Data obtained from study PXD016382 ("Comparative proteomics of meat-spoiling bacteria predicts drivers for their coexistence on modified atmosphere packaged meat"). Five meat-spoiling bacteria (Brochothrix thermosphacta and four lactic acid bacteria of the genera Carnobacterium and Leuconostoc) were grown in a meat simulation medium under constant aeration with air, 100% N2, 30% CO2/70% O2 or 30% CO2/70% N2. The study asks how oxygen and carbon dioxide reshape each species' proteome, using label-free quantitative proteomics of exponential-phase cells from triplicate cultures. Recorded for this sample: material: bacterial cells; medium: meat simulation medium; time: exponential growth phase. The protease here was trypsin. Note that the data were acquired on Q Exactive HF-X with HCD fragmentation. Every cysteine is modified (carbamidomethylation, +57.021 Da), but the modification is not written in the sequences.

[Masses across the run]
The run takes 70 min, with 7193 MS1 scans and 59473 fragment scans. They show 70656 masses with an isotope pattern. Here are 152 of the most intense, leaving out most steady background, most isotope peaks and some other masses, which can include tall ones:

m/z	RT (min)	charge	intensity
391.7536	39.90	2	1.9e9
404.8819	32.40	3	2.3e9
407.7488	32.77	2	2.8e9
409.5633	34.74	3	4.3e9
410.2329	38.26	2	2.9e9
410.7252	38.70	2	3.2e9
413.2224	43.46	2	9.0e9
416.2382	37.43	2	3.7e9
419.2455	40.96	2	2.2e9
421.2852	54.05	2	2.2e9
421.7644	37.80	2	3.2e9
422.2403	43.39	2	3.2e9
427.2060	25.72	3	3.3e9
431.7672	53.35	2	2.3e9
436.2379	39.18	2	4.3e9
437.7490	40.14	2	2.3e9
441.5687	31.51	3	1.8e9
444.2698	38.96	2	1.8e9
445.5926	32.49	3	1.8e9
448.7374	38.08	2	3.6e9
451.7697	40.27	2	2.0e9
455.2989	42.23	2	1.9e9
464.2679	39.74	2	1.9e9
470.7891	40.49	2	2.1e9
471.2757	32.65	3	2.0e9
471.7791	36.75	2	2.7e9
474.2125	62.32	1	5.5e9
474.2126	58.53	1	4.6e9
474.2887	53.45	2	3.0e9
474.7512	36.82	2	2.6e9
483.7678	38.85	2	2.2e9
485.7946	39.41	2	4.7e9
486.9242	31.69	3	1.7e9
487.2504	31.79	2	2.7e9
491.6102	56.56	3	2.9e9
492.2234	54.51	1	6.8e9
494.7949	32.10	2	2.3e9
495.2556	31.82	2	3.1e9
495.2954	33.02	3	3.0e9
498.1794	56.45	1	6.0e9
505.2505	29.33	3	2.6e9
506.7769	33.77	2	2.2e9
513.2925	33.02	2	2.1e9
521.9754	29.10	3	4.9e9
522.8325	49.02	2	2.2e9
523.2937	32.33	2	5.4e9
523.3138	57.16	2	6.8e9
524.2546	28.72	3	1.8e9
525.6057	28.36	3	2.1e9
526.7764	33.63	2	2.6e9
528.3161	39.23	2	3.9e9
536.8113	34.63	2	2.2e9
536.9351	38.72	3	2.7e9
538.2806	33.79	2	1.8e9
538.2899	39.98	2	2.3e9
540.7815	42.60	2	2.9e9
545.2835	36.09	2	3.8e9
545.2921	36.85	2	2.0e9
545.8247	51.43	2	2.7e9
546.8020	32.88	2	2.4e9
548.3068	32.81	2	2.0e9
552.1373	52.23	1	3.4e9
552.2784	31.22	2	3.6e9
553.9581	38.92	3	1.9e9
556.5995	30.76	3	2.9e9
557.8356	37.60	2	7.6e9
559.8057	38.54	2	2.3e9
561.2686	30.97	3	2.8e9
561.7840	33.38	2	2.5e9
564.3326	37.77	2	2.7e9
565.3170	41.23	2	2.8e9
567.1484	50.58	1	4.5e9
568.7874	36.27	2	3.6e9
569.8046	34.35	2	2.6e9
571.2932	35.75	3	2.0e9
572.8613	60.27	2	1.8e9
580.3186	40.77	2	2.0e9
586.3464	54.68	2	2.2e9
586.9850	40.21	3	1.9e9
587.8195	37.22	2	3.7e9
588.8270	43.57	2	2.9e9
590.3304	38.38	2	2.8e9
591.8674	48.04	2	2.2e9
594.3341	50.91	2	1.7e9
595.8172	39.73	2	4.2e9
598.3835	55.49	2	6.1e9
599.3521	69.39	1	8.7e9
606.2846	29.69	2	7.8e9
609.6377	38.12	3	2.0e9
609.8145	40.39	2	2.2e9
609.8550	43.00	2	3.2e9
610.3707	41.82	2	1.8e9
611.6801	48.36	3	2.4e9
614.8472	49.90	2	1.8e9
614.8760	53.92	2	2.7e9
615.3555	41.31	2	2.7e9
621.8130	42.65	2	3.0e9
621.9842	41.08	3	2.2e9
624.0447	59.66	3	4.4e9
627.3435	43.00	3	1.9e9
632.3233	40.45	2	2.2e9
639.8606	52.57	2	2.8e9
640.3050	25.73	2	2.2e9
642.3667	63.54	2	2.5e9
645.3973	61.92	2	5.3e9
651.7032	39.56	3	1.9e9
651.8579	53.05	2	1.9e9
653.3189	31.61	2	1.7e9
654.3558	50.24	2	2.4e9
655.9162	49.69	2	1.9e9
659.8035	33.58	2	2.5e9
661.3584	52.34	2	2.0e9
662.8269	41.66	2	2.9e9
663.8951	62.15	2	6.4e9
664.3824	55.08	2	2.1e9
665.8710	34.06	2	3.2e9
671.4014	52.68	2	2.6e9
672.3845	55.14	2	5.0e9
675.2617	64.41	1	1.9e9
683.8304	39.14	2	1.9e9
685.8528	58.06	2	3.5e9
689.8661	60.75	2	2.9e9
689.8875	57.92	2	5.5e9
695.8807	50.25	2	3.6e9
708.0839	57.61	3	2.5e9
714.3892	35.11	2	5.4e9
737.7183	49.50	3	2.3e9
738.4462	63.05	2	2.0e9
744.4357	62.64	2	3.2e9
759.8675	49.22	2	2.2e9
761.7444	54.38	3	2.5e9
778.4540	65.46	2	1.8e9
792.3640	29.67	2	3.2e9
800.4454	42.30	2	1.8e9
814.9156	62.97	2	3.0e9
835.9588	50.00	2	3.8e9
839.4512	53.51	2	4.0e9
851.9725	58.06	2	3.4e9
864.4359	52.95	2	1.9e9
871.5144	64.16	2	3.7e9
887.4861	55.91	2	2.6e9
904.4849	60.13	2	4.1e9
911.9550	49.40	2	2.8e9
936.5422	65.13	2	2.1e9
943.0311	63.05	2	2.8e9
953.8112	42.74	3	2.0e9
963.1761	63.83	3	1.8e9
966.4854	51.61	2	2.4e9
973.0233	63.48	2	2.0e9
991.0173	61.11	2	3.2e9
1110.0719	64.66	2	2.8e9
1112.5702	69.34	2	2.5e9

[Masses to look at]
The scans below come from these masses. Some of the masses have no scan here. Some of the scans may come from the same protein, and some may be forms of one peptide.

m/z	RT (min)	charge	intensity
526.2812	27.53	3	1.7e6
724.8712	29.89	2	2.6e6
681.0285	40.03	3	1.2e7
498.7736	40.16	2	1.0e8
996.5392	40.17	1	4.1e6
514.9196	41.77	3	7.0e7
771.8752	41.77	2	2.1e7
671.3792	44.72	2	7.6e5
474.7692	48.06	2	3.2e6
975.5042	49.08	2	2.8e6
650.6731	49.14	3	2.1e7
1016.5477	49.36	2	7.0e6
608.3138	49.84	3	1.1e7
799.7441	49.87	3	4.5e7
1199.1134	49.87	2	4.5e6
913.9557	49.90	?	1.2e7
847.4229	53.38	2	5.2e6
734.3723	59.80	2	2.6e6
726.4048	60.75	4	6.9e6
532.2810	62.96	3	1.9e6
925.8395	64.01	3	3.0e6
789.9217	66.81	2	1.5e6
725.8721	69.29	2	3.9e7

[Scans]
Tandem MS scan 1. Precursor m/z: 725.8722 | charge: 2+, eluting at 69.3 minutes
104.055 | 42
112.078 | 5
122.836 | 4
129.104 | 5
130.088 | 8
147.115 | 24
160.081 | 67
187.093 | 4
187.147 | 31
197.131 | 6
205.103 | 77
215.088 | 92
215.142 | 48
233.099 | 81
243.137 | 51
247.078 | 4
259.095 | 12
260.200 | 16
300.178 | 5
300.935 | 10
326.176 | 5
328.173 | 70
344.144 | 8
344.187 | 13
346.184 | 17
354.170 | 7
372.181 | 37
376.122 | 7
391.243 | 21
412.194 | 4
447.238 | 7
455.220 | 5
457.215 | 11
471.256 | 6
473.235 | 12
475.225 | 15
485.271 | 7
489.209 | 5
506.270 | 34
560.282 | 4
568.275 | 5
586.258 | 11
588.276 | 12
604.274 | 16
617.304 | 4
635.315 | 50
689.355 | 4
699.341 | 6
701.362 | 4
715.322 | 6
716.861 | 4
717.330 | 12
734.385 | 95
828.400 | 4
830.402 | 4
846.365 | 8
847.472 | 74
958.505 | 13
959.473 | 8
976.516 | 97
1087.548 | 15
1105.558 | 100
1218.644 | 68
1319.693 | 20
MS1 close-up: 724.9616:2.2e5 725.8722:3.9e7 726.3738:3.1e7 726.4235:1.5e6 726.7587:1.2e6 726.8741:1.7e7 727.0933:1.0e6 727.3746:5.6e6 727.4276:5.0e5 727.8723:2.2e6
Explained peaks: 147.115: y1 +K, 260.200: y2 +I, 391.243: y3 +M, 506.270: y4 +D, 635.315: y5 +E, 734.385: y6 +V, 847.472: y7 +I, 976.516: y8 +E, 1105.558: y9 +E, 1218.644: y10 +L, 1319.693: y11 +T, 233.099: b2 +MT, 346.184: b3 +L, 475.225: b4 +E, 604.274: b5 +E, 129.104: y1-H2O, 130.088: y1-NH3, 617.304: y5-H2O, 958.505: y8-H2O, 1087.548: y9-H2O, 215.088: b2-H2O, 328.173: b3-H2O, 457.215: b4-H2O, 586.258: b5-H2O, 699.341: b6-H2O, 205.103: a2, 716.861: p-H2O++, 187.147: int(TL-CO), 197.131: int(TL-H2O), 215.142: int(TL), 243.137: int(LE), 247.078: int(DM), 259.095: int(EE), 326.176: int(TLE-H2O), 344.187: int(TLE), 354.170: int(LEE-H2O), 372.181: int(LEE), 376.122: int(EDM), 489.209: int(EDMI), 104.055: imm(M)
Possible sequences:
1. MTLEEIVEDMIK - high, 99%

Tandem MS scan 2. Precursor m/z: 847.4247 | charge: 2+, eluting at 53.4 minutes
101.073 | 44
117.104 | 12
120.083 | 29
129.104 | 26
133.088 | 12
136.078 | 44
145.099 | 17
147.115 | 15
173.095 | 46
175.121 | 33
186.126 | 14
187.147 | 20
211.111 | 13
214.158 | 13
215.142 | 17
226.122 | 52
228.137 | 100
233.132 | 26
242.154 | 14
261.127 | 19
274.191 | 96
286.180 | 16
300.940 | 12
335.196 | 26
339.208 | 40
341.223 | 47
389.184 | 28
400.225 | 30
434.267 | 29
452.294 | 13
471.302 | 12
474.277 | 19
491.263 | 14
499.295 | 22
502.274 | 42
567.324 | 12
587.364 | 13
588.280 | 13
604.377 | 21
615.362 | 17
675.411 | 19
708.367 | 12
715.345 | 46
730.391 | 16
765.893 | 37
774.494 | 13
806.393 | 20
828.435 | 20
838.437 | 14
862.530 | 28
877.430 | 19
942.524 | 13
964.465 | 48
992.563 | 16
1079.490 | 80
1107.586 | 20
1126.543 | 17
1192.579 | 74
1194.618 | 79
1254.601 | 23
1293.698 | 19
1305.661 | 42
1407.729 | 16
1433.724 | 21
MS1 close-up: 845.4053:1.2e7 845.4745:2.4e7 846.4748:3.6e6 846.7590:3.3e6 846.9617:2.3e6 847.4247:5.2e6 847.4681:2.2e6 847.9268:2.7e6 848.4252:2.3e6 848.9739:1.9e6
Explained peaks: 175.121: y1 +R, 274.191: y2 +V, 806.393: y7, 877.430: y8 +A, 964.465: y9 +S, 1079.490: y10 +D, 1192.579: y11 +L, 1305.661: y12 +L, 1433.724: y13 +Q, 765.893: y14++ +P, 261.127: b2 +YP, 389.184: b3 +Q, 502.274: b4 +L, 615.362: b5 +L, 730.391: b6 +D, 588.280: y11-NH3++, 708.367: y13-H2O++, 233.132: a2, 474.277: a4, 587.364: a5, 339.208: int(PQL), 452.294: int(PQLL), 567.324: int(PQLLD), 101.073: imm(Q), 136.078: imm(Y)
Possible sequences:
1. YPQLLDSAMNATDVR - high, 99%

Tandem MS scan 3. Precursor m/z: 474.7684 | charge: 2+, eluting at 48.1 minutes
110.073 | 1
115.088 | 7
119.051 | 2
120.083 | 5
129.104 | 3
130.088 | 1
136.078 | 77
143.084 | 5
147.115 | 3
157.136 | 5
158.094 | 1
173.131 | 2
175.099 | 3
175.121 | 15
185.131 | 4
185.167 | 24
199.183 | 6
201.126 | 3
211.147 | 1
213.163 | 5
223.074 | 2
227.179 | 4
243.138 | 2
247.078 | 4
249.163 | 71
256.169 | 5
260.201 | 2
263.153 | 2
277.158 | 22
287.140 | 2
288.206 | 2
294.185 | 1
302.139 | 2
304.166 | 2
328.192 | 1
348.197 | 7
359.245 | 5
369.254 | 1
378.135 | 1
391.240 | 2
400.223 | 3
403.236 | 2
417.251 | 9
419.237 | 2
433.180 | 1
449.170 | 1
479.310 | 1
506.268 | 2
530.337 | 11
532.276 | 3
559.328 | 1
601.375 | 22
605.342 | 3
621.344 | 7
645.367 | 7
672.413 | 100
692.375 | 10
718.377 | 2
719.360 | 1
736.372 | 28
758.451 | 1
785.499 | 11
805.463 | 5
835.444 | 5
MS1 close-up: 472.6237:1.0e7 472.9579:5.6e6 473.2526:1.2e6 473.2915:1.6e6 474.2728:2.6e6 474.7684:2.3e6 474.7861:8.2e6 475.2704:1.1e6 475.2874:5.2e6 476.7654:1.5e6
Explained peaks: 175.121: y1 +R, 288.206: y2 +I, 359.245: y3 +A, 621.344: y5 +FD, 736.372: y6 +D, 835.444: y7 +V, 213.163: b2 +LV, 328.192: b3 +D, 158.094: y1-NH3, 185.167: a2, 120.083: imm(F)
Possible sequences:
1. LVDFDAIR - high, 99%
Likely co-fragmented peptide: AALSVDMLK (2+), giving 143.084: b2, 147.115: y1, 256.169: b3, 260.201: y2, 391.240: y3, 506.268: y4, 605.342: y5, 692.375: y6, 805.463: y7

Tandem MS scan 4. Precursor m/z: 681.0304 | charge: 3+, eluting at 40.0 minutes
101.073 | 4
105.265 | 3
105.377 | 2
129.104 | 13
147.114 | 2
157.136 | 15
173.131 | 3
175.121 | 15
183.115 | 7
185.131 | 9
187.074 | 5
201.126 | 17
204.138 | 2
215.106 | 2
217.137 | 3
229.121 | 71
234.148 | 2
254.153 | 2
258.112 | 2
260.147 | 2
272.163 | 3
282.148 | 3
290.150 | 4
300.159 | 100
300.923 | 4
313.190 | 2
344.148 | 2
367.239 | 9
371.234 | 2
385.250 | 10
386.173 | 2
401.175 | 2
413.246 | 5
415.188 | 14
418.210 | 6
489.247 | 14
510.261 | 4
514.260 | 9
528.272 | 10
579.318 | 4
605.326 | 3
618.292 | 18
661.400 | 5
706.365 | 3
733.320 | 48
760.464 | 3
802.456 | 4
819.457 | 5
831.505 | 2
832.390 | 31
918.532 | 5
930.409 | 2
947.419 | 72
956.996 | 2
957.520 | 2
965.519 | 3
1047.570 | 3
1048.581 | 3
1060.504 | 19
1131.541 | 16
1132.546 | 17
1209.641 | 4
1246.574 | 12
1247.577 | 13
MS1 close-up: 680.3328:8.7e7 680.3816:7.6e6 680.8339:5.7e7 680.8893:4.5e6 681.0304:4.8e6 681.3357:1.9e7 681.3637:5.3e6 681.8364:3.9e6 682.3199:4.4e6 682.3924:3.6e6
Explained peaks: 147.114: y1 +K, 204.138: y2 +G, 802.456: y8, 965.519: y9 +Y, 1209.641: y11 +PF, 605.326: y11++, 956.996: y17++, 129.104: y1-H2O, 101.073: imm(Q)
Possible sequences:
1. KTDEVMKPFYGTIQAQGK - fairly high, 90%
Likely co-fragmented peptide: IDALDVDEAQDR (2+), giving 175.121: y1, 229.121: b2, 290.150: y2, 300.159: b3, 413.246: b4, 418.210: y3, 489.247: y4, 528.272: b5, 618.292: y5, 733.320: y6, 832.390: y7, 947.419: y8, 1060.504: y9, 1131.541: y10, 1246.574: y11

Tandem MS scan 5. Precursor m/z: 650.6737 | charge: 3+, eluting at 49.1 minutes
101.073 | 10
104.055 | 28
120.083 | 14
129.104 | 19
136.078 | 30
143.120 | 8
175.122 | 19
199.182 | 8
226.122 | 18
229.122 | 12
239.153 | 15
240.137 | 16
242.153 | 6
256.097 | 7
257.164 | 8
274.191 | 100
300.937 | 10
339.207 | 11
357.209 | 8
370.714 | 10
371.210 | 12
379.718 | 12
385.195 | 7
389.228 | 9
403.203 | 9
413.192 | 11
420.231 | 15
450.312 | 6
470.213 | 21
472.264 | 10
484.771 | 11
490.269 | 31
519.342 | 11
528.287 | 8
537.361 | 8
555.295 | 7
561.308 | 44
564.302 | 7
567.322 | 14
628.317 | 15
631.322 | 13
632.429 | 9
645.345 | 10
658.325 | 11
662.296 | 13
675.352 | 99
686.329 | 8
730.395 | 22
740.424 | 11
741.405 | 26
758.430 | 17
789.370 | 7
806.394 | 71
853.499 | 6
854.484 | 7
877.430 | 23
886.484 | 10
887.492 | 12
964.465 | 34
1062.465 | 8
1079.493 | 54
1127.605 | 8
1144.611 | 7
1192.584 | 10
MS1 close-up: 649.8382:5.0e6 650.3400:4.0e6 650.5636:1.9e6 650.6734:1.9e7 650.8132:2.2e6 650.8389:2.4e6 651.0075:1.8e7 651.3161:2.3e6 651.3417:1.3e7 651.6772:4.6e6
Compared with scan 2, this peptide measures about 256.16 Da heavier. The peaks in common include scan 2's y1, y2, y7, y8, y9, y10 and y11. Shifted by that mass: scan 2's b3 to 645.345 (b5 here), b4 to 758.430 (b6 here).
Explained peaks: 175.122: y1 +R, 274.191: y2 +V, 490.269: y4 +TD, 561.308: y5 +A, 675.352: y6 +N, 806.394: y7 +M, 877.430: y8 +A, 964.465: y9 +S, 1079.493: y10 +D, 1192.584: y11 +L, 257.164: b2 +QK, 420.231: b3 +Y, 645.345: b5 +PQ, 758.430: b6 +L, 379.718: b6++, 1144.611: b10, 371.210: y3-H2O, 658.325: y6-NH3, 789.370: y7-NH3, 1062.465: y10-NH3, 239.153: b2-H2O, 240.137: b2-NH3, 120.083: b2-H2O++, 403.203: b3-NH3, 628.317: b5-NH3, 740.424: b6-H2O, 741.405: b6-NH3, 370.714: b6-H2O++, 853.499: b7-H2O, 854.484: b7-NH3, 484.771: b8-H2O++, 528.287: b9-H2O++, 564.302: b10-NH3++, 101.073: a1, 226.122: int(PQ), 229.122: int(LD), 242.153: int(QL), 339.207: int(PQL), 567.322: int(PQLLD), 104.055: imm(M), 136.078: imm(Y)
Possible sequences:
1. QKYPQLLDSAMNATDVR - high, 99%

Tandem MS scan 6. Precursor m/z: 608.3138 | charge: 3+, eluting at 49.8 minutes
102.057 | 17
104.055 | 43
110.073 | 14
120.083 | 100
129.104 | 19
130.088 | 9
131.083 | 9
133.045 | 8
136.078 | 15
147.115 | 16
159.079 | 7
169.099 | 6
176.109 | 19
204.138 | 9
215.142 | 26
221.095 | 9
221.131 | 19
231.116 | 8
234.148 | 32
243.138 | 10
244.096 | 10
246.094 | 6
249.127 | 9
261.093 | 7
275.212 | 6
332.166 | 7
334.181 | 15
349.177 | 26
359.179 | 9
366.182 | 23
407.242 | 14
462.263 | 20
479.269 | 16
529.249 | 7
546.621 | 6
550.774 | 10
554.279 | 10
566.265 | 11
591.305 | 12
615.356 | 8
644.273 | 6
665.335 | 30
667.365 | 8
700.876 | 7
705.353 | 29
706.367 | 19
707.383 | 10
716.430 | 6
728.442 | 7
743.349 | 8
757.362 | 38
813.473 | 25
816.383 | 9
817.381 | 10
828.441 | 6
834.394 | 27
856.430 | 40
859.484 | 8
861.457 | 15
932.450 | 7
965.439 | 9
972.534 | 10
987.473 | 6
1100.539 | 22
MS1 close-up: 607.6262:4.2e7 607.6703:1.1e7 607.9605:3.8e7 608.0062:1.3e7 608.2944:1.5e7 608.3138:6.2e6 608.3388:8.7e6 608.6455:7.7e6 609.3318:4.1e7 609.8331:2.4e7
Explained peaks: 147.115: y1 +K, 275.212: y2 +K, 932.450: y7, 1100.539: y9 +PA, 550.774: y9++, 243.138: b2 +LE, 129.104: y1-H2O, 130.088: y1-NH3, 215.142: a2, 334.181: int(GYL), 102.057: imm(E), 120.083: imm(F), 136.078: imm(Y)
Possible sequences:
1. LEGYLFPATYDYDKK - fairly high, 90%
Likely co-fragmented peptide: IDHLYDVMENEIDSK (3+), giving 234.148: y2, 349.177: y3, 366.182: b3, 462.263: y4, 479.269: b4, 591.305: y5, 705.353: y6, 757.362: b6, 834.394: y7, 856.430: b7, 965.439: y8, 987.473: b8

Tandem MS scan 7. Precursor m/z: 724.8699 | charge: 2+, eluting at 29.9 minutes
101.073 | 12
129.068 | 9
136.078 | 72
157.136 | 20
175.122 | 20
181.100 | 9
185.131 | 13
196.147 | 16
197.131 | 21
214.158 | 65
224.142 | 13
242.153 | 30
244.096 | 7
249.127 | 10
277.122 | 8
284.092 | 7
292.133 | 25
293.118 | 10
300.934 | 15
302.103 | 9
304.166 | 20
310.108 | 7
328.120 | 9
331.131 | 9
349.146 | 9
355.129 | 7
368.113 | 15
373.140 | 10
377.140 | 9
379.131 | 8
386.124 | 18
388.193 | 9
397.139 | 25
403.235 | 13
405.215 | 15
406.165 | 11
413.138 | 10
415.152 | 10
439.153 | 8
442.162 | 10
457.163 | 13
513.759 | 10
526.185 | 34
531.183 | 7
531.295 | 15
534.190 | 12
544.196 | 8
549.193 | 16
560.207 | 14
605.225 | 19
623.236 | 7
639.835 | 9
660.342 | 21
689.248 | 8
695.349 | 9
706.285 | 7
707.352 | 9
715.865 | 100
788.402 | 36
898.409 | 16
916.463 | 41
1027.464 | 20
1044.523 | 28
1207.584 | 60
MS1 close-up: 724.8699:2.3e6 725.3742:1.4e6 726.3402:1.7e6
Explained peaks: 175.122: y1 +R, 304.166: y2 +E, 403.235: y3 +V, 531.295: y4 +Q, 660.342: y5 +E, 788.402: y6 +Q, 916.463: y7 +Q, 1044.523: y8 +Q, 1207.584: y9 +Y, 242.153: b2 +QI, 405.215: b3 +Y, 513.759: y8-H2O++, 224.142: b2-H2O, 388.193: b3-NH3, 101.073: a1, 214.158: a2, 715.865: p-H2O++, 292.133: int(YQ), 136.078: imm(Y)
Possible sequences:
1. QIYQQQEQVER - high, 99%

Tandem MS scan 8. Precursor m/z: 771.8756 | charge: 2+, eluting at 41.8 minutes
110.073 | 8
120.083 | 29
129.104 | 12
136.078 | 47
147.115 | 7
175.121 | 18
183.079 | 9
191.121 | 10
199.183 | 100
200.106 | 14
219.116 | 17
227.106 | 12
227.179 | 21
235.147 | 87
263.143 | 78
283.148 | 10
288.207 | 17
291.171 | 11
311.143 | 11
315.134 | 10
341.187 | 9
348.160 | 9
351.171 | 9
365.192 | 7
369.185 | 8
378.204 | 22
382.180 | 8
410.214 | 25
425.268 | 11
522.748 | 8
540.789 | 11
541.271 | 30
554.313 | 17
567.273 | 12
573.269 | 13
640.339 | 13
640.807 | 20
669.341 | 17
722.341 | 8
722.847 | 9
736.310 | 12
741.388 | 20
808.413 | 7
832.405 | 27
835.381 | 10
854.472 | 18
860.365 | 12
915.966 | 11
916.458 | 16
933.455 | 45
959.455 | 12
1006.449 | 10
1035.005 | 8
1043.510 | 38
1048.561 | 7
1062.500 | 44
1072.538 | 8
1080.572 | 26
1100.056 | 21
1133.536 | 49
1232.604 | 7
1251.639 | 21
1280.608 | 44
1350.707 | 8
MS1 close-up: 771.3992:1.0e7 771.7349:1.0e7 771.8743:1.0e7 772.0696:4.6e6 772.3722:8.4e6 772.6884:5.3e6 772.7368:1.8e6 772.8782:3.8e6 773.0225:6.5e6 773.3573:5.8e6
Explained peaks: 175.121: y1 +R, 288.207: y2 +L, 425.268: y3 +H, 554.313: y4 +E, 669.341: y5 +D, 832.405: y6 +Y, 933.455: y7 +T, 1062.500: y8 +E, 1133.536: y9 +A, 567.273: y9++, 1280.608: y10 +F, 640.807: y10++, 722.341: y11++ +Y, 263.143: b2 +VY, 410.214: b3 +F, 522.748: y8-H2O++, 235.147: a2, 191.121: int(FA-CO), 219.116: int(FA), 283.148: int(YF-CO), 311.143: int(YF), 348.160: int(FAE), 382.180: int(YFA), 110.073: imm(H), 120.083: imm(F), 136.078: imm(Y), 722.847: y11++ 13C
Possible sequences:
1. VYFAETYDEHLR - high, 99%

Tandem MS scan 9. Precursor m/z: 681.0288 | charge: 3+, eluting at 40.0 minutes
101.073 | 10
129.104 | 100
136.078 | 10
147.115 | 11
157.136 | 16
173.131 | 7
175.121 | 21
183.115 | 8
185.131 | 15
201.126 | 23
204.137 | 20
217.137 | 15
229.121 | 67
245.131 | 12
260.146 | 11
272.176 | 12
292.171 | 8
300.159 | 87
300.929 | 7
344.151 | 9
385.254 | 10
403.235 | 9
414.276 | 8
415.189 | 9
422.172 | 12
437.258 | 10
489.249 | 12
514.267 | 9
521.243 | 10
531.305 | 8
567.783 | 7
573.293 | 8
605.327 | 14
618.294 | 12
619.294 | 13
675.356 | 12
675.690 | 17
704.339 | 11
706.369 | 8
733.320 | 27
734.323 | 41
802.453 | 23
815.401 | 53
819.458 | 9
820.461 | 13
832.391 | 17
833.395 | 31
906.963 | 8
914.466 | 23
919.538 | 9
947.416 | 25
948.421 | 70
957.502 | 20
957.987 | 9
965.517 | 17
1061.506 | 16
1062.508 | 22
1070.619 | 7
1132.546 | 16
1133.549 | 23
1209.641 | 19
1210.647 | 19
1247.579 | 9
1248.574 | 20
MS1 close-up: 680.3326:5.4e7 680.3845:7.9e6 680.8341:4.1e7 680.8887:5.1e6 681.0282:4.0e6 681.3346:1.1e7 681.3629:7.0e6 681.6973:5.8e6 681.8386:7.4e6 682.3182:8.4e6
The same precursor as scan 4 and at about the same time. Shared peaks include that scan's y1, y2, y8, y9, y11 and y11++.
Explained peaks: 147.115: y1 +K, 204.137: y2 +G, 403.235: y4 +AQ, 802.453: y8, 965.517: y9 +Y, 1209.641: y11 +PF, 605.327: y11++, 573.293: b5, 704.339: b6 +M, 129.104: y1-H2O, 514.267: y5-NH3, 815.401: b7-NH3, 675.356: p-NH3+++, 101.073: imm(Q), 136.078: imm(Y), 675.690: p-NH3+++ 13C, 1210.647: y11 13C
Possible sequences:
1. KTDEVMKPFYGTIQAQGK - fairly high, 90%
Likely co-fragmented peptide: IDALDVDEAQDR (2+), giving 175.121: y1, 229.121: b2, 300.159: b3, 489.249: y4, 618.294: y5, 733.320: y6, 832.391: y7, 947.416: y8

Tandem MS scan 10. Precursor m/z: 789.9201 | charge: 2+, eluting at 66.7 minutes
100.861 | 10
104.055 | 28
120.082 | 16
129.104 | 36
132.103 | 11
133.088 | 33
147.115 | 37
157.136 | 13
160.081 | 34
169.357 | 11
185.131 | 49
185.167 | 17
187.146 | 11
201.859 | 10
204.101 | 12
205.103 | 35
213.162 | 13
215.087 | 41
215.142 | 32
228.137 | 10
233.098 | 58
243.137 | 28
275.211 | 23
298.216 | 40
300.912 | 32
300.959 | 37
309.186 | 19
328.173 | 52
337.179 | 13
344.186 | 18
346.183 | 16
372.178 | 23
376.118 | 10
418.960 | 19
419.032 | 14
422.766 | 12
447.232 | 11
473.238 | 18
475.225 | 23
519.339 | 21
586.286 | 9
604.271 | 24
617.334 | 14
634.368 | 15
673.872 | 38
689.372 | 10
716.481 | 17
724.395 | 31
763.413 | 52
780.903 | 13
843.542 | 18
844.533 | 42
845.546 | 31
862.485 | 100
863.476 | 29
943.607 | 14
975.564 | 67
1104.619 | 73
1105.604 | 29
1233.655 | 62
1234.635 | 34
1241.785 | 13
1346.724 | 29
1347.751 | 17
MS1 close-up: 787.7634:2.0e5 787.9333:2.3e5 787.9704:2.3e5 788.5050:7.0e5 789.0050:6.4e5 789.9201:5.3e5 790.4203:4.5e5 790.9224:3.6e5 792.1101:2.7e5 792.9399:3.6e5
Compared with scan 1, the neutral mass is about 128.10 Da heavier. Recurring here: scan 1's b2, b3, b4, b5 and y1. Moved by the same mass: scan 1's y3 to 519.339 (y4 here), y4 to 634.368 (y5 here), y5 to 763.413 (y6 here), y6 to 862.485 (y7 here), y7 to 975.564 (y8 here).
Explained peaks: 147.115: y1 +K, 275.211: y2 +K, 519.339: y4 +MI, 634.368: y5 +D, 763.413: y6 +E, 862.485: y7 +V, 975.564: y8 +I, 1104.619: y9 +E, 1233.655: y10 +E, 617.334: y10++, 673.872: y11++ +L, 724.395: y12++ +T, 233.098: b2 +MT, 346.183: b3 +L, 475.225: b4 +E, 604.271: b5 +E, 129.104: y1-H2O, 215.087: b2-H2O, 328.173: b3-H2O, 205.103: a2, 447.232: a4, 185.167: int(IV-CO), 187.146: int(TL-CO), 213.162: int(IV), 215.142: int(TL), 243.137: int(LE), 344.186: int(TLE), 372.178: int(LEE), 104.055: imm(M)
Possible sequences:
1. MTLEEIVEDMIKK - high, 99%

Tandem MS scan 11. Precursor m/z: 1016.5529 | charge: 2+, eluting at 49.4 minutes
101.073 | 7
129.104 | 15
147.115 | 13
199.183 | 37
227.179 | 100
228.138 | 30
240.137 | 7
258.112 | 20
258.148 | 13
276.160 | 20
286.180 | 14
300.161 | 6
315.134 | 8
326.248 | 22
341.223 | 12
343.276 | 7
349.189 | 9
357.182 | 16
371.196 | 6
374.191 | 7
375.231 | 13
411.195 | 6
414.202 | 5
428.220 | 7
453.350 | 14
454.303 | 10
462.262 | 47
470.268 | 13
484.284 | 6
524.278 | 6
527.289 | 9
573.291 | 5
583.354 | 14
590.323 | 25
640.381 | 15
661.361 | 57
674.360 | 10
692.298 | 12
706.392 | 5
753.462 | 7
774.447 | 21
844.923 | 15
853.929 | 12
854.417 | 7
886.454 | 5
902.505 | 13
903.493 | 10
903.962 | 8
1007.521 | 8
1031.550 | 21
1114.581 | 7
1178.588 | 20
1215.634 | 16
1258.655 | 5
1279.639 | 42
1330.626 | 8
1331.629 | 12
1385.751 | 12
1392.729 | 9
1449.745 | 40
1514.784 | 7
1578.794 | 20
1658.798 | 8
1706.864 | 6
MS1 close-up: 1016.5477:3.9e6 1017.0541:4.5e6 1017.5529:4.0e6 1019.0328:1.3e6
Explained peaks: 147.115: y1 +K, 276.160: y2 +E, 375.231: y3 +V, 462.262: y4 +S, 590.323: y5 +Q, 661.361: y6 +A, 774.447: y7 +I, 902.505: y8 +Q, 1031.550: y9 +E, 1178.588: y10 +M(ox), 1279.639: y11 +T, 1392.729: y12 +L, 1449.745: y13 +G, 1578.794: y14 +E, 1706.864: y15 +Q, 853.929: y15++, 227.179: b2 +IL, 326.248: b3 +V, 583.354: b5 +QE, 640.381: b6 +G, 753.462: b7 +L, 1258.655: b11, 129.104: y1-H2O, 258.148: y2-H2O, 573.291: y5-NH3, 1215.634: y11-CH4SO, 1385.751: y13-CH4SO, 1514.784: y14-CH4SO, 844.923: y15-H2O++, 199.183: a2, 228.138: int(VQ), 258.112: int(QE), 300.161: int(EGL), 315.134: int(QEG), 341.223: int(LVQ), 357.182: int(VQE), 371.196: int(EQI), 414.202: int(VQEG), 428.220: int(QEGL), 470.268: int(LVQE), 101.073: imm(Q)
Possible sequences:
1. ILVQEGLTM(ox)EQIAQSVEK - high, 99%

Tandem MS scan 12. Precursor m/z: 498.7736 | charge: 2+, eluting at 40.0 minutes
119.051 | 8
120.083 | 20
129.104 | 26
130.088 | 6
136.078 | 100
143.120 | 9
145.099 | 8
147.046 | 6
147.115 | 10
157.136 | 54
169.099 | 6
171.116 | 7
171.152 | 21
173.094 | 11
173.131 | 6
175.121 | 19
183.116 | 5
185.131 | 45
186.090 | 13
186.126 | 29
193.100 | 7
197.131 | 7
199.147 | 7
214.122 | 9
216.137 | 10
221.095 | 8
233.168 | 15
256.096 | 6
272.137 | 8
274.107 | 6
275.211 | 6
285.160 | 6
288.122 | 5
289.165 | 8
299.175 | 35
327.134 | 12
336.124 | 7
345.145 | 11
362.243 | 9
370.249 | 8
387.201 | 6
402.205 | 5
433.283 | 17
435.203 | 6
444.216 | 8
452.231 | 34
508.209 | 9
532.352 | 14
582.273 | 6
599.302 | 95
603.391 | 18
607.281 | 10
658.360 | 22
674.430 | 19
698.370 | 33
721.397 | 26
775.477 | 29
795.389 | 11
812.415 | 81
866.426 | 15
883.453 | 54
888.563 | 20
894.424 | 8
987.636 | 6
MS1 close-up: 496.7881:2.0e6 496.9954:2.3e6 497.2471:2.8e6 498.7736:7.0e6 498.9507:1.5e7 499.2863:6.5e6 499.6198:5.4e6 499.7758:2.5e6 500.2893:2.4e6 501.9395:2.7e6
Explained peaks: 175.121: y1 +R, 289.165: y2 +N, 452.231: y3 +Y, 599.302: y4 +F, 698.370: y5 +V, 812.415: y6 +N, 883.453: y7 +A, 185.131: b2 +IA, 299.175: b3 +N, 272.137: y2-NH3, 435.203: y3-NH3, 582.273: y4-NH3, 795.389: y6-NH3, 866.426: y7-NH3, 157.136: a2, 186.090: int(AN), 186.126: int(NV-CO), 214.122: int(NV), 285.160: int(ANV), 120.083: imm(F), 136.078: imm(Y)
Possible sequences:
1. IANVFYNR - high, 99%
Likely co-fragmented peptide: YGDTAVLTAAVASKK (3+), giving 147.115: y1, 221.095: b2, 275.211: y2, 336.124: b3, 362.243: y3, 433.283: y4, 508.209: b5, 532.352: y5, 603.391: y6, 607.281: b6, 674.430: y7, 775.477: y8, 888.563: y9, 987.636: y10

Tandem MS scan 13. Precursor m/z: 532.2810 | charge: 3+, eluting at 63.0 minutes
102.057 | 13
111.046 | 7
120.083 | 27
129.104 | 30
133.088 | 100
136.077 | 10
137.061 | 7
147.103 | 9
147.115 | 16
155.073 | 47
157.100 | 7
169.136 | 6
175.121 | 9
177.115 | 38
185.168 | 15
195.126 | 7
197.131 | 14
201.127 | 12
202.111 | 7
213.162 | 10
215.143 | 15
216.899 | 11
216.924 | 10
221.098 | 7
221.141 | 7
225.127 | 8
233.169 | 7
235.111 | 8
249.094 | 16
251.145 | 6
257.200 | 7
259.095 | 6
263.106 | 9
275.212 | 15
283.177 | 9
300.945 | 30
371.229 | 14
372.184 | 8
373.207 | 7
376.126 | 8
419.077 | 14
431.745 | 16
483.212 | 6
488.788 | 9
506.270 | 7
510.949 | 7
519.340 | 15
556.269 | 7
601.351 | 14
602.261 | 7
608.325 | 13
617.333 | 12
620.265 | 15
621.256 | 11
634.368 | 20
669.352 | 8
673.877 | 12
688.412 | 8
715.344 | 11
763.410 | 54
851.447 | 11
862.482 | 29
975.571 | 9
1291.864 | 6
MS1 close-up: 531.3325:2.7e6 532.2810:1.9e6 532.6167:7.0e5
Relative to scan 10, this peptide measures about 16.00 Da heavier. Shared peaks include scan 10's y2, y4, y5, y6, y7, y8, y10++ and y11++. Moved by the same mass: that scan's b2 to 249.094, b5 to 620.265.
Explained peaks: 147.115: y1 +K, 275.212: y2 +K, 519.340: y4 +MI, 634.368: y5 +D, 763.410: y6 +E, 862.482: y7 +V, 431.745: y7++, 975.571: y8 +I, 617.333: y10++ +EE, 673.877: y11++ +L, 249.094: b2 +M(ox)T, 620.265: b5 +LEE, 129.104: y1-H2O, 257.200: y2-H2O, 373.207: y6-H2O++, 608.325: y10-H2O++, 556.269: b5-CH4SO, 602.261: b5-H2O, 669.352: b6-CH4SO, 715.344: b6-H2O, 221.098: a2, 510.949: p-CH4SO+++, 372.184: int(LEE), 376.126: int(EDM), 102.057: imm(E)
Possible sequences:
1. M(ox)TLEEIVEDMIKK - high, 99%

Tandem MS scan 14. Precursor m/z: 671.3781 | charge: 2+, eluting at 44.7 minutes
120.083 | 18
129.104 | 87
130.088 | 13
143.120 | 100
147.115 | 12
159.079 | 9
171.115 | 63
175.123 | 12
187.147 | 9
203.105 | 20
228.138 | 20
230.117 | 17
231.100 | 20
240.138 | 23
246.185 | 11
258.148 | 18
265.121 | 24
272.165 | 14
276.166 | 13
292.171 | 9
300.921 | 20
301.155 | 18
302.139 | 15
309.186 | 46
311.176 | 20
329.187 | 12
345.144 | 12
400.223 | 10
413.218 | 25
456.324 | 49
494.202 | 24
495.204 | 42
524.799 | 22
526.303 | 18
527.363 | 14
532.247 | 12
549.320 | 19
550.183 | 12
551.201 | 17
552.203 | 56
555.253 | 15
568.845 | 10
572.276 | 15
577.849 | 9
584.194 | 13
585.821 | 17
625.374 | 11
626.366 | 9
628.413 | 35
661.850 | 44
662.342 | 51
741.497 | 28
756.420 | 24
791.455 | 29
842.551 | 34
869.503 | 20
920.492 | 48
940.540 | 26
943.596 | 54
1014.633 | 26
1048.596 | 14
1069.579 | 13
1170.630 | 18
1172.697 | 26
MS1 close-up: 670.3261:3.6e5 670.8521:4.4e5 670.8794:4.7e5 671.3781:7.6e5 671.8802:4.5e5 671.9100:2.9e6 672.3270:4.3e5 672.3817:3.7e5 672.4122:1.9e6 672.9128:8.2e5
Explained peaks: 147.115: y1 +K, 413.218: y3 +HE, 526.303: y4 +L, 625.374: y5 +V, 756.420: y6 +M, 869.503: y7 +L, 940.540: y8 +A, 1069.579: y9 +E, 1170.630: y10 +T, 585.821: y10++, 171.115: b2 +AV, 272.165: b3 +T, 129.104: y1-H2O, 130.088: y1-NH3, 258.148: y2-H2O, 143.120: a2, 302.139: int(TEA)
Possible sequences:
1. AVTEALMVLHEK picked at isotope +1 - high, 99%

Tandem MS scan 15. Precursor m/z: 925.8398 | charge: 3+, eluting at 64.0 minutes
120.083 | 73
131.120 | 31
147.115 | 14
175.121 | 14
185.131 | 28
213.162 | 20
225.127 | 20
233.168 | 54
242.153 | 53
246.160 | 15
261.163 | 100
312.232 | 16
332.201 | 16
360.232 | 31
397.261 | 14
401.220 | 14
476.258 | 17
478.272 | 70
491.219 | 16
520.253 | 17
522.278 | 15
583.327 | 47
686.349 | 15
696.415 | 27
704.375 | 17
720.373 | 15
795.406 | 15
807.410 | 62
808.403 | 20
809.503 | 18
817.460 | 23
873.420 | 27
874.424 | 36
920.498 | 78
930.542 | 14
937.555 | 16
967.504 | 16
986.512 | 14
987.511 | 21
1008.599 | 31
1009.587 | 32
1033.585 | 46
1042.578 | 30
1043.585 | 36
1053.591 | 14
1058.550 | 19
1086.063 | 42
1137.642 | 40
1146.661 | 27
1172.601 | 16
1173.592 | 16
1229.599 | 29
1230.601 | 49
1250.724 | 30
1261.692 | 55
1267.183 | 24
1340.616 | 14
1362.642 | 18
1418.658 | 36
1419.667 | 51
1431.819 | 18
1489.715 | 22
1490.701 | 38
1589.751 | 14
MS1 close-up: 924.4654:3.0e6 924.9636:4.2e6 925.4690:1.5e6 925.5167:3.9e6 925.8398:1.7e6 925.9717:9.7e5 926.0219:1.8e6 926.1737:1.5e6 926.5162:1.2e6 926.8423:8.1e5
Explained peaks: 147.115: y1 +K, 397.261: y3 +HL, 583.327: y5 +GE, 696.415: y6 +L, 809.503: y7 +L, 937.555: y8 +Q, 1008.599: y9 +A, 1137.642: y10 +E, 1250.724: y11 +I, 1009.587: y18++, 1267.183: y24++, 242.153: b2 +LQ, 967.504: b10, 225.127: b2-NH3
Possible sequences:
1. LQGGQADSPLLEDSLIEAQLLGEHLK picked at isotope +1 - fairly high, 90%

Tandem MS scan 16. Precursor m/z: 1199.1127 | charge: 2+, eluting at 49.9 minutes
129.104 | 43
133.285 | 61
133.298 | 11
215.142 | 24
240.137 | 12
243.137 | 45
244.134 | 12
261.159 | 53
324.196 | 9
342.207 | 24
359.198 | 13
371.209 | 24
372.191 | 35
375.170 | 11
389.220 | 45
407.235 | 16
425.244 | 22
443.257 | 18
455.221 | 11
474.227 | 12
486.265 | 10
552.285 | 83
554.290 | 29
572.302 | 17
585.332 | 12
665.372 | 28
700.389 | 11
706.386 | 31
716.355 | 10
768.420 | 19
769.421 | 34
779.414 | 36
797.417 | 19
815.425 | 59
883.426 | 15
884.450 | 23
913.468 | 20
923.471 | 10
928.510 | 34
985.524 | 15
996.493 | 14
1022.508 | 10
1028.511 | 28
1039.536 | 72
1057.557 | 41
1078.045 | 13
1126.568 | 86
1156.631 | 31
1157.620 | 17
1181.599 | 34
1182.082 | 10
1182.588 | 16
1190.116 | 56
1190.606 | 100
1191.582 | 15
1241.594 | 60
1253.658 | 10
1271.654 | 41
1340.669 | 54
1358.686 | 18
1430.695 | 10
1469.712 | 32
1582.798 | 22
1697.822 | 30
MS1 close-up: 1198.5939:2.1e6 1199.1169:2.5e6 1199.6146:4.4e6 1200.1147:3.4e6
Explained peaks: 261.159: y2 +NK, 389.220: y3 +Q, 552.285: y4 +Y, 665.372: y5 +L, 779.414: y6 +N, 1039.536: y8 +PY, 1126.568: y9 +S, 1241.594: y10 +D, 1340.669: y11 +V, 1469.712: y12 +E, 1582.798: y13 +L, 1697.822: y14 +D, 913.468: y15++ +K, 1028.511: y17++ +TE, 1078.045: y18++ +V, 243.137: b2 +EL, 342.207: b3 +V, 443.257: b4 +T, 572.302: b5 +E, 815.425: b7 +KD, 928.510: b8 +L, 1057.557: b9 +E, 1156.631: b10 +V, 1271.654: b11 +D, 1358.686: b12 +S, 923.471: b16++, 129.104: y1-H2O, 244.134: y2-NH3, 371.209: y3-H2O, 372.191: y3-NH3, 1022.508: y8-NH3, 324.196: b3-H2O, 425.244: b4-H2O, 554.290: b5-H2O, 797.417: b7-H2O, 996.493: b17-NH3++, 215.142: a2, 1190.116: p-H2O++, 1190.606: p-NH3++, 359.198: int(TEK), 375.170: int(PYN), 474.227: int(TEKD), 486.265: int(EKDL)
Possible sequences:
1. ELVTEKDLEVDSPYNLYQNK - high, 99%

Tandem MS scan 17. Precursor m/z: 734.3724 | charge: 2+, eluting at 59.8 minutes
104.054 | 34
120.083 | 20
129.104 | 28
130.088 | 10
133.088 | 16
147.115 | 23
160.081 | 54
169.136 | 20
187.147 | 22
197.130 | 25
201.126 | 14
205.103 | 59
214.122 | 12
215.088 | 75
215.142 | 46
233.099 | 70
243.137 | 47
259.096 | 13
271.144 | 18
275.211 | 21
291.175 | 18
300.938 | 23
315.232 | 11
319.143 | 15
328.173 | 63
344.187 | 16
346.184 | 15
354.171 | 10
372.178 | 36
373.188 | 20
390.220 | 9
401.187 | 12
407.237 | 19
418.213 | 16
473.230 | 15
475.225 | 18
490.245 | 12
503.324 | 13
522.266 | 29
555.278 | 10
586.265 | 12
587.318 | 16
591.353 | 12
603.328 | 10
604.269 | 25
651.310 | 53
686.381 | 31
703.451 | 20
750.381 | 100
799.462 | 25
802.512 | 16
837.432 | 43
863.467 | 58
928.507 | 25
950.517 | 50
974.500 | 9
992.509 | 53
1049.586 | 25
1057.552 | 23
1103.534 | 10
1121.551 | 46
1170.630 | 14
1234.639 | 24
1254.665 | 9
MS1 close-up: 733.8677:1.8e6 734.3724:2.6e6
Explained peaks: 147.115: y1 +K, 407.237: y3 +M(ox)I, 522.266: y4 +D, 651.310: y5 +E, 750.381: y6 +V, 863.467: y7 +I, 992.509: y8 +E, 1121.551: y9 +E, 1234.639: y10 +L, 233.099: b2 +MT, 346.184: b3 +L, 475.225: b4 +E, 604.269: b5 +E, 129.104: y1-H2O, 130.088: y1-NH3, 686.381: y6-CH4SO, 799.462: y7-CH4SO, 928.507: y8-CH4SO, 974.500: y8-H2O, 1057.552: y9-CH4SO, 1103.534: y9-H2O, 215.088: b2-H2O, 328.173: b3-H2O, 586.265: b5-H2O, 205.103: a2, 187.147: int(TL-CO), 197.130: int(TL-H2O), 215.142: int(TL), 243.137: int(LE), 259.096: int(EE), 344.187: int(TLE), 354.171: int(LEE-H2O), 372.178: int(LEE), 473.230: int(TLEE), 104.054: imm(M)
Possible sequences:
1. MTLEEIVEDM(ox)IK picked at isotope +1 - high, 99%

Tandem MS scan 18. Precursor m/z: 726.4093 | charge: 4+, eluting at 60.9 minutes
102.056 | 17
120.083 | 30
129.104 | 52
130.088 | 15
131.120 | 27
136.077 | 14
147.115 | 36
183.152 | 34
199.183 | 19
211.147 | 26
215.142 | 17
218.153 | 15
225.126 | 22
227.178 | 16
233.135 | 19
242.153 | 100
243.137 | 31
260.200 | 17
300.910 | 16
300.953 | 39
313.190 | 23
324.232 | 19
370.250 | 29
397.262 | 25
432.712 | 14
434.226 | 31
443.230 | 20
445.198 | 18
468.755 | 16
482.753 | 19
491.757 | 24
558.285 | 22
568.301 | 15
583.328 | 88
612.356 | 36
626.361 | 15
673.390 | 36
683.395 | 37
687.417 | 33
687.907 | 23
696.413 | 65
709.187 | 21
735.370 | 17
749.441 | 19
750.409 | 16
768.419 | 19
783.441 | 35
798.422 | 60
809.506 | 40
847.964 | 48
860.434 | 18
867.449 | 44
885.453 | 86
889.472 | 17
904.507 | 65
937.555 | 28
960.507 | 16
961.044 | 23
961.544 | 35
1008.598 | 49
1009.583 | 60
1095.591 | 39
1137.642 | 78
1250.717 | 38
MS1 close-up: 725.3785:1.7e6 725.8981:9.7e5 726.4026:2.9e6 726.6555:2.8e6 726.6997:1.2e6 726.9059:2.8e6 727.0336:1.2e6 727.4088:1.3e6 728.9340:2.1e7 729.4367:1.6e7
Explained peaks: 147.115: y1 +K, 260.200: y2 +L, 397.262: y3 +H, 583.328: y5 +GE, 696.413: y6 +L, 809.506: y7 +L, 937.555: y8 +Q, 313.190: y8+++, 1008.598: y9 +A, 1137.642: y10 +E, 1250.717: y11 +I, 783.441: y14++ +DSL, 847.964: y15++ +E, 904.507: y16++ +L, 961.044: y17++ +L, 1009.583: y18++ +P, 673.390: y18+++, 370.250: b3 +KLQ, 612.356: b6 +GGQ, 683.395: b7 +A, 798.422: b8 +D, 885.453: b9 +S, 443.230: b9++, 491.757: b10++ +P, 1095.591: b11 +L, 129.104: y1-H2O, 130.088: y1-NH3, 867.449: b9-H2O, 434.226: b9-H2O++, 482.753: b10-H2O++, 183.152: int(PL-CO), 199.183: int(LL-CO), 211.147: int(PL), 215.142: int(LE-CO), 225.126: int(LE-H2O), 227.178: int(LL), 242.153: int(LQ), 243.137: int(LE), 324.232: int(PLL), 445.198: int(LEDS), 568.301: int(PLLED), 102.056: imm(E), 961.544: y17++ 13C
Possible sequences:
1. KLQGGQADSPLLEDSLIEAQLLGEHLK - fairly high, 90%

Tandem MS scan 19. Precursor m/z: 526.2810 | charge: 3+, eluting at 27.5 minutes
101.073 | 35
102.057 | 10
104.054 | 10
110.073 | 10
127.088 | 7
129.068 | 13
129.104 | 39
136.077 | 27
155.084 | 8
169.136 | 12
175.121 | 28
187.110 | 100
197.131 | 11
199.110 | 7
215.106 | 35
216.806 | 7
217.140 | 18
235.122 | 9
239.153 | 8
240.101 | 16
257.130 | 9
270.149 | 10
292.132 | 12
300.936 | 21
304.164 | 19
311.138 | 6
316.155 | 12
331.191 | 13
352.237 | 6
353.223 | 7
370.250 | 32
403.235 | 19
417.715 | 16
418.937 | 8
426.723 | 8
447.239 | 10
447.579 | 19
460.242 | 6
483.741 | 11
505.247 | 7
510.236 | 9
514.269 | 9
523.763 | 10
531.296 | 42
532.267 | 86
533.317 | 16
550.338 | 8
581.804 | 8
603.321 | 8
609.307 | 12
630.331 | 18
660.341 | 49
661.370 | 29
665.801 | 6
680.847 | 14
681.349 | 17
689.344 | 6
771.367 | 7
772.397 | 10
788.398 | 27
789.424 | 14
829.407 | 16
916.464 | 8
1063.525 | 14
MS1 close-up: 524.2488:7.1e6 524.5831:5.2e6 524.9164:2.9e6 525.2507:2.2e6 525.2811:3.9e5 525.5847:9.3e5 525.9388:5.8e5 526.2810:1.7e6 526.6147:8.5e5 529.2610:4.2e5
Relative to scan 7, the neutral mass is about 128.10 Da heavier. The peaks in common include scan 7's y1, y2, y3, y4, y5, y6 and y7. Shifted by that mass: that scan's b2 to 370.250 (b3 here), b3 to 533.317 (b4 here).
Explained peaks: 175.121: y1 +R, 304.164: y2 +E, 403.235: y3 +V, 531.296: y4 +Q, 660.341: y5 +E, 788.398: y6 +Q, 916.464: y7 +Q, 370.250: b3 +KQI, 533.317: b4 +Y, 661.370: b5 +Q, 331.191: b5++, 789.424: b6 +Q, 514.269: y4-NH3, 771.367: y6-NH3, 239.153: b2-H2O, 352.237: b3-H2O, 353.223: b3-NH3, 772.397: b6-NH3, 101.073: imm(Q), 102.057: imm(E), 136.077: imm(Y)
Possible sequences:
1. KQIYQQQEQVER - high, 99%

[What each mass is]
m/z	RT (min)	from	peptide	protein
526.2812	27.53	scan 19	KQIYQQQEQVER	Uncharacterized protein (A0A7Z8D130)
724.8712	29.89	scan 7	QIYQQQEQVER	Uncharacterized protein (A0A7Z8D130)
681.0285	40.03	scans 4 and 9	KTDEVMKPFYGTIQAQGK	mltG
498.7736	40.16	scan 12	IANVFYNR	mltG
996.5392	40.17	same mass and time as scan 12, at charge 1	IANVFYNR	mltG
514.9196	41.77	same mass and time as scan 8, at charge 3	VYFAETYDEHLR	mltG
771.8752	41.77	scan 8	VYFAETYDEHLR	mltG
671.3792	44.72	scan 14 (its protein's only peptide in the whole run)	AVTEALMVLHEK picked at isotope +1	Protein kinase domain-containing protein (A0A7Z8G4W1) (rests on one peptide)
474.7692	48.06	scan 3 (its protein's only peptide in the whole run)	LVDFDAIR	Protein kinase domain-containing protein (A0A7Z8G4W1) (rests on one peptide)
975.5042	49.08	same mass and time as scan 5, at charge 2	QKYPQLLDSAMNATDVR	mltG
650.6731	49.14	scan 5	QKYPQLLDSAMNATDVR	mltG
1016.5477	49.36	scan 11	ILVQEGLTM(ox)EQIAQSVEK	mltG
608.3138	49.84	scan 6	LEGYLFPATYDYDKK	mltG
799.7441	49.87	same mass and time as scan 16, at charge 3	ELVTEKDLEVDSPYNLYQNK	mltG
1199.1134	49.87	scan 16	ELVTEKDLEVDSPYNLYQNK	mltG
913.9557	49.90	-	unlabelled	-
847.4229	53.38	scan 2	YPQLLDSAMNATDVR	mltG
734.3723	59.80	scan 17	MTLEEIVEDM(ox)IK picked at isotope +1	mltG
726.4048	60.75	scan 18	KLQGGQADSPLLEDSLIEAQLLGEHLK	Histidine phosphatase family protein (A0A5F0MCY0)
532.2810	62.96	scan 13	M(ox)TLEEIVEDMIKK	mltG
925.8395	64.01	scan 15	LQGGQADSPLLEDSLIEAQLLGEHLK picked at isotope +1	Histidine phosphatase family protein (A0A5F0MCY0)
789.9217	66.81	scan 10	MTLEEIVEDMIKK	mltG
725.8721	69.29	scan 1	MTLEEIVEDMIK	mltG

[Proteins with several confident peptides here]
- Scans 1, 2, 4, 5, 6, 8, 9, 10, 11, 12, 13, 16 and 17: 10 peptides of Endolytic murein transglycosylase (mltG, A0A7Z8CXL3). These scans cover residues 150-167, 191-207, 210-254, 279-286, 308-327 and 365-376 of its 383 residues.
- Scans 3 and 14: 2 peptides of Protein kinase domain-containing protein (CKN69_09785, A0A7Z8G4W1). These scans cover residues 106-117 and 139-146 of its 393 residues.
- Scans 7 and 19: 2 peptides of Uncharacterized protein (CKN69_03850, A0A7Z8D130). These scans cover residues 79-90 of its 102 residues.
- Scans 15 and 18: 2 peptides of Histidine phosphatase family protein (CKN69_11430, A0A5F0MCY0). These scans cover residues 19-45 of its 208 residues.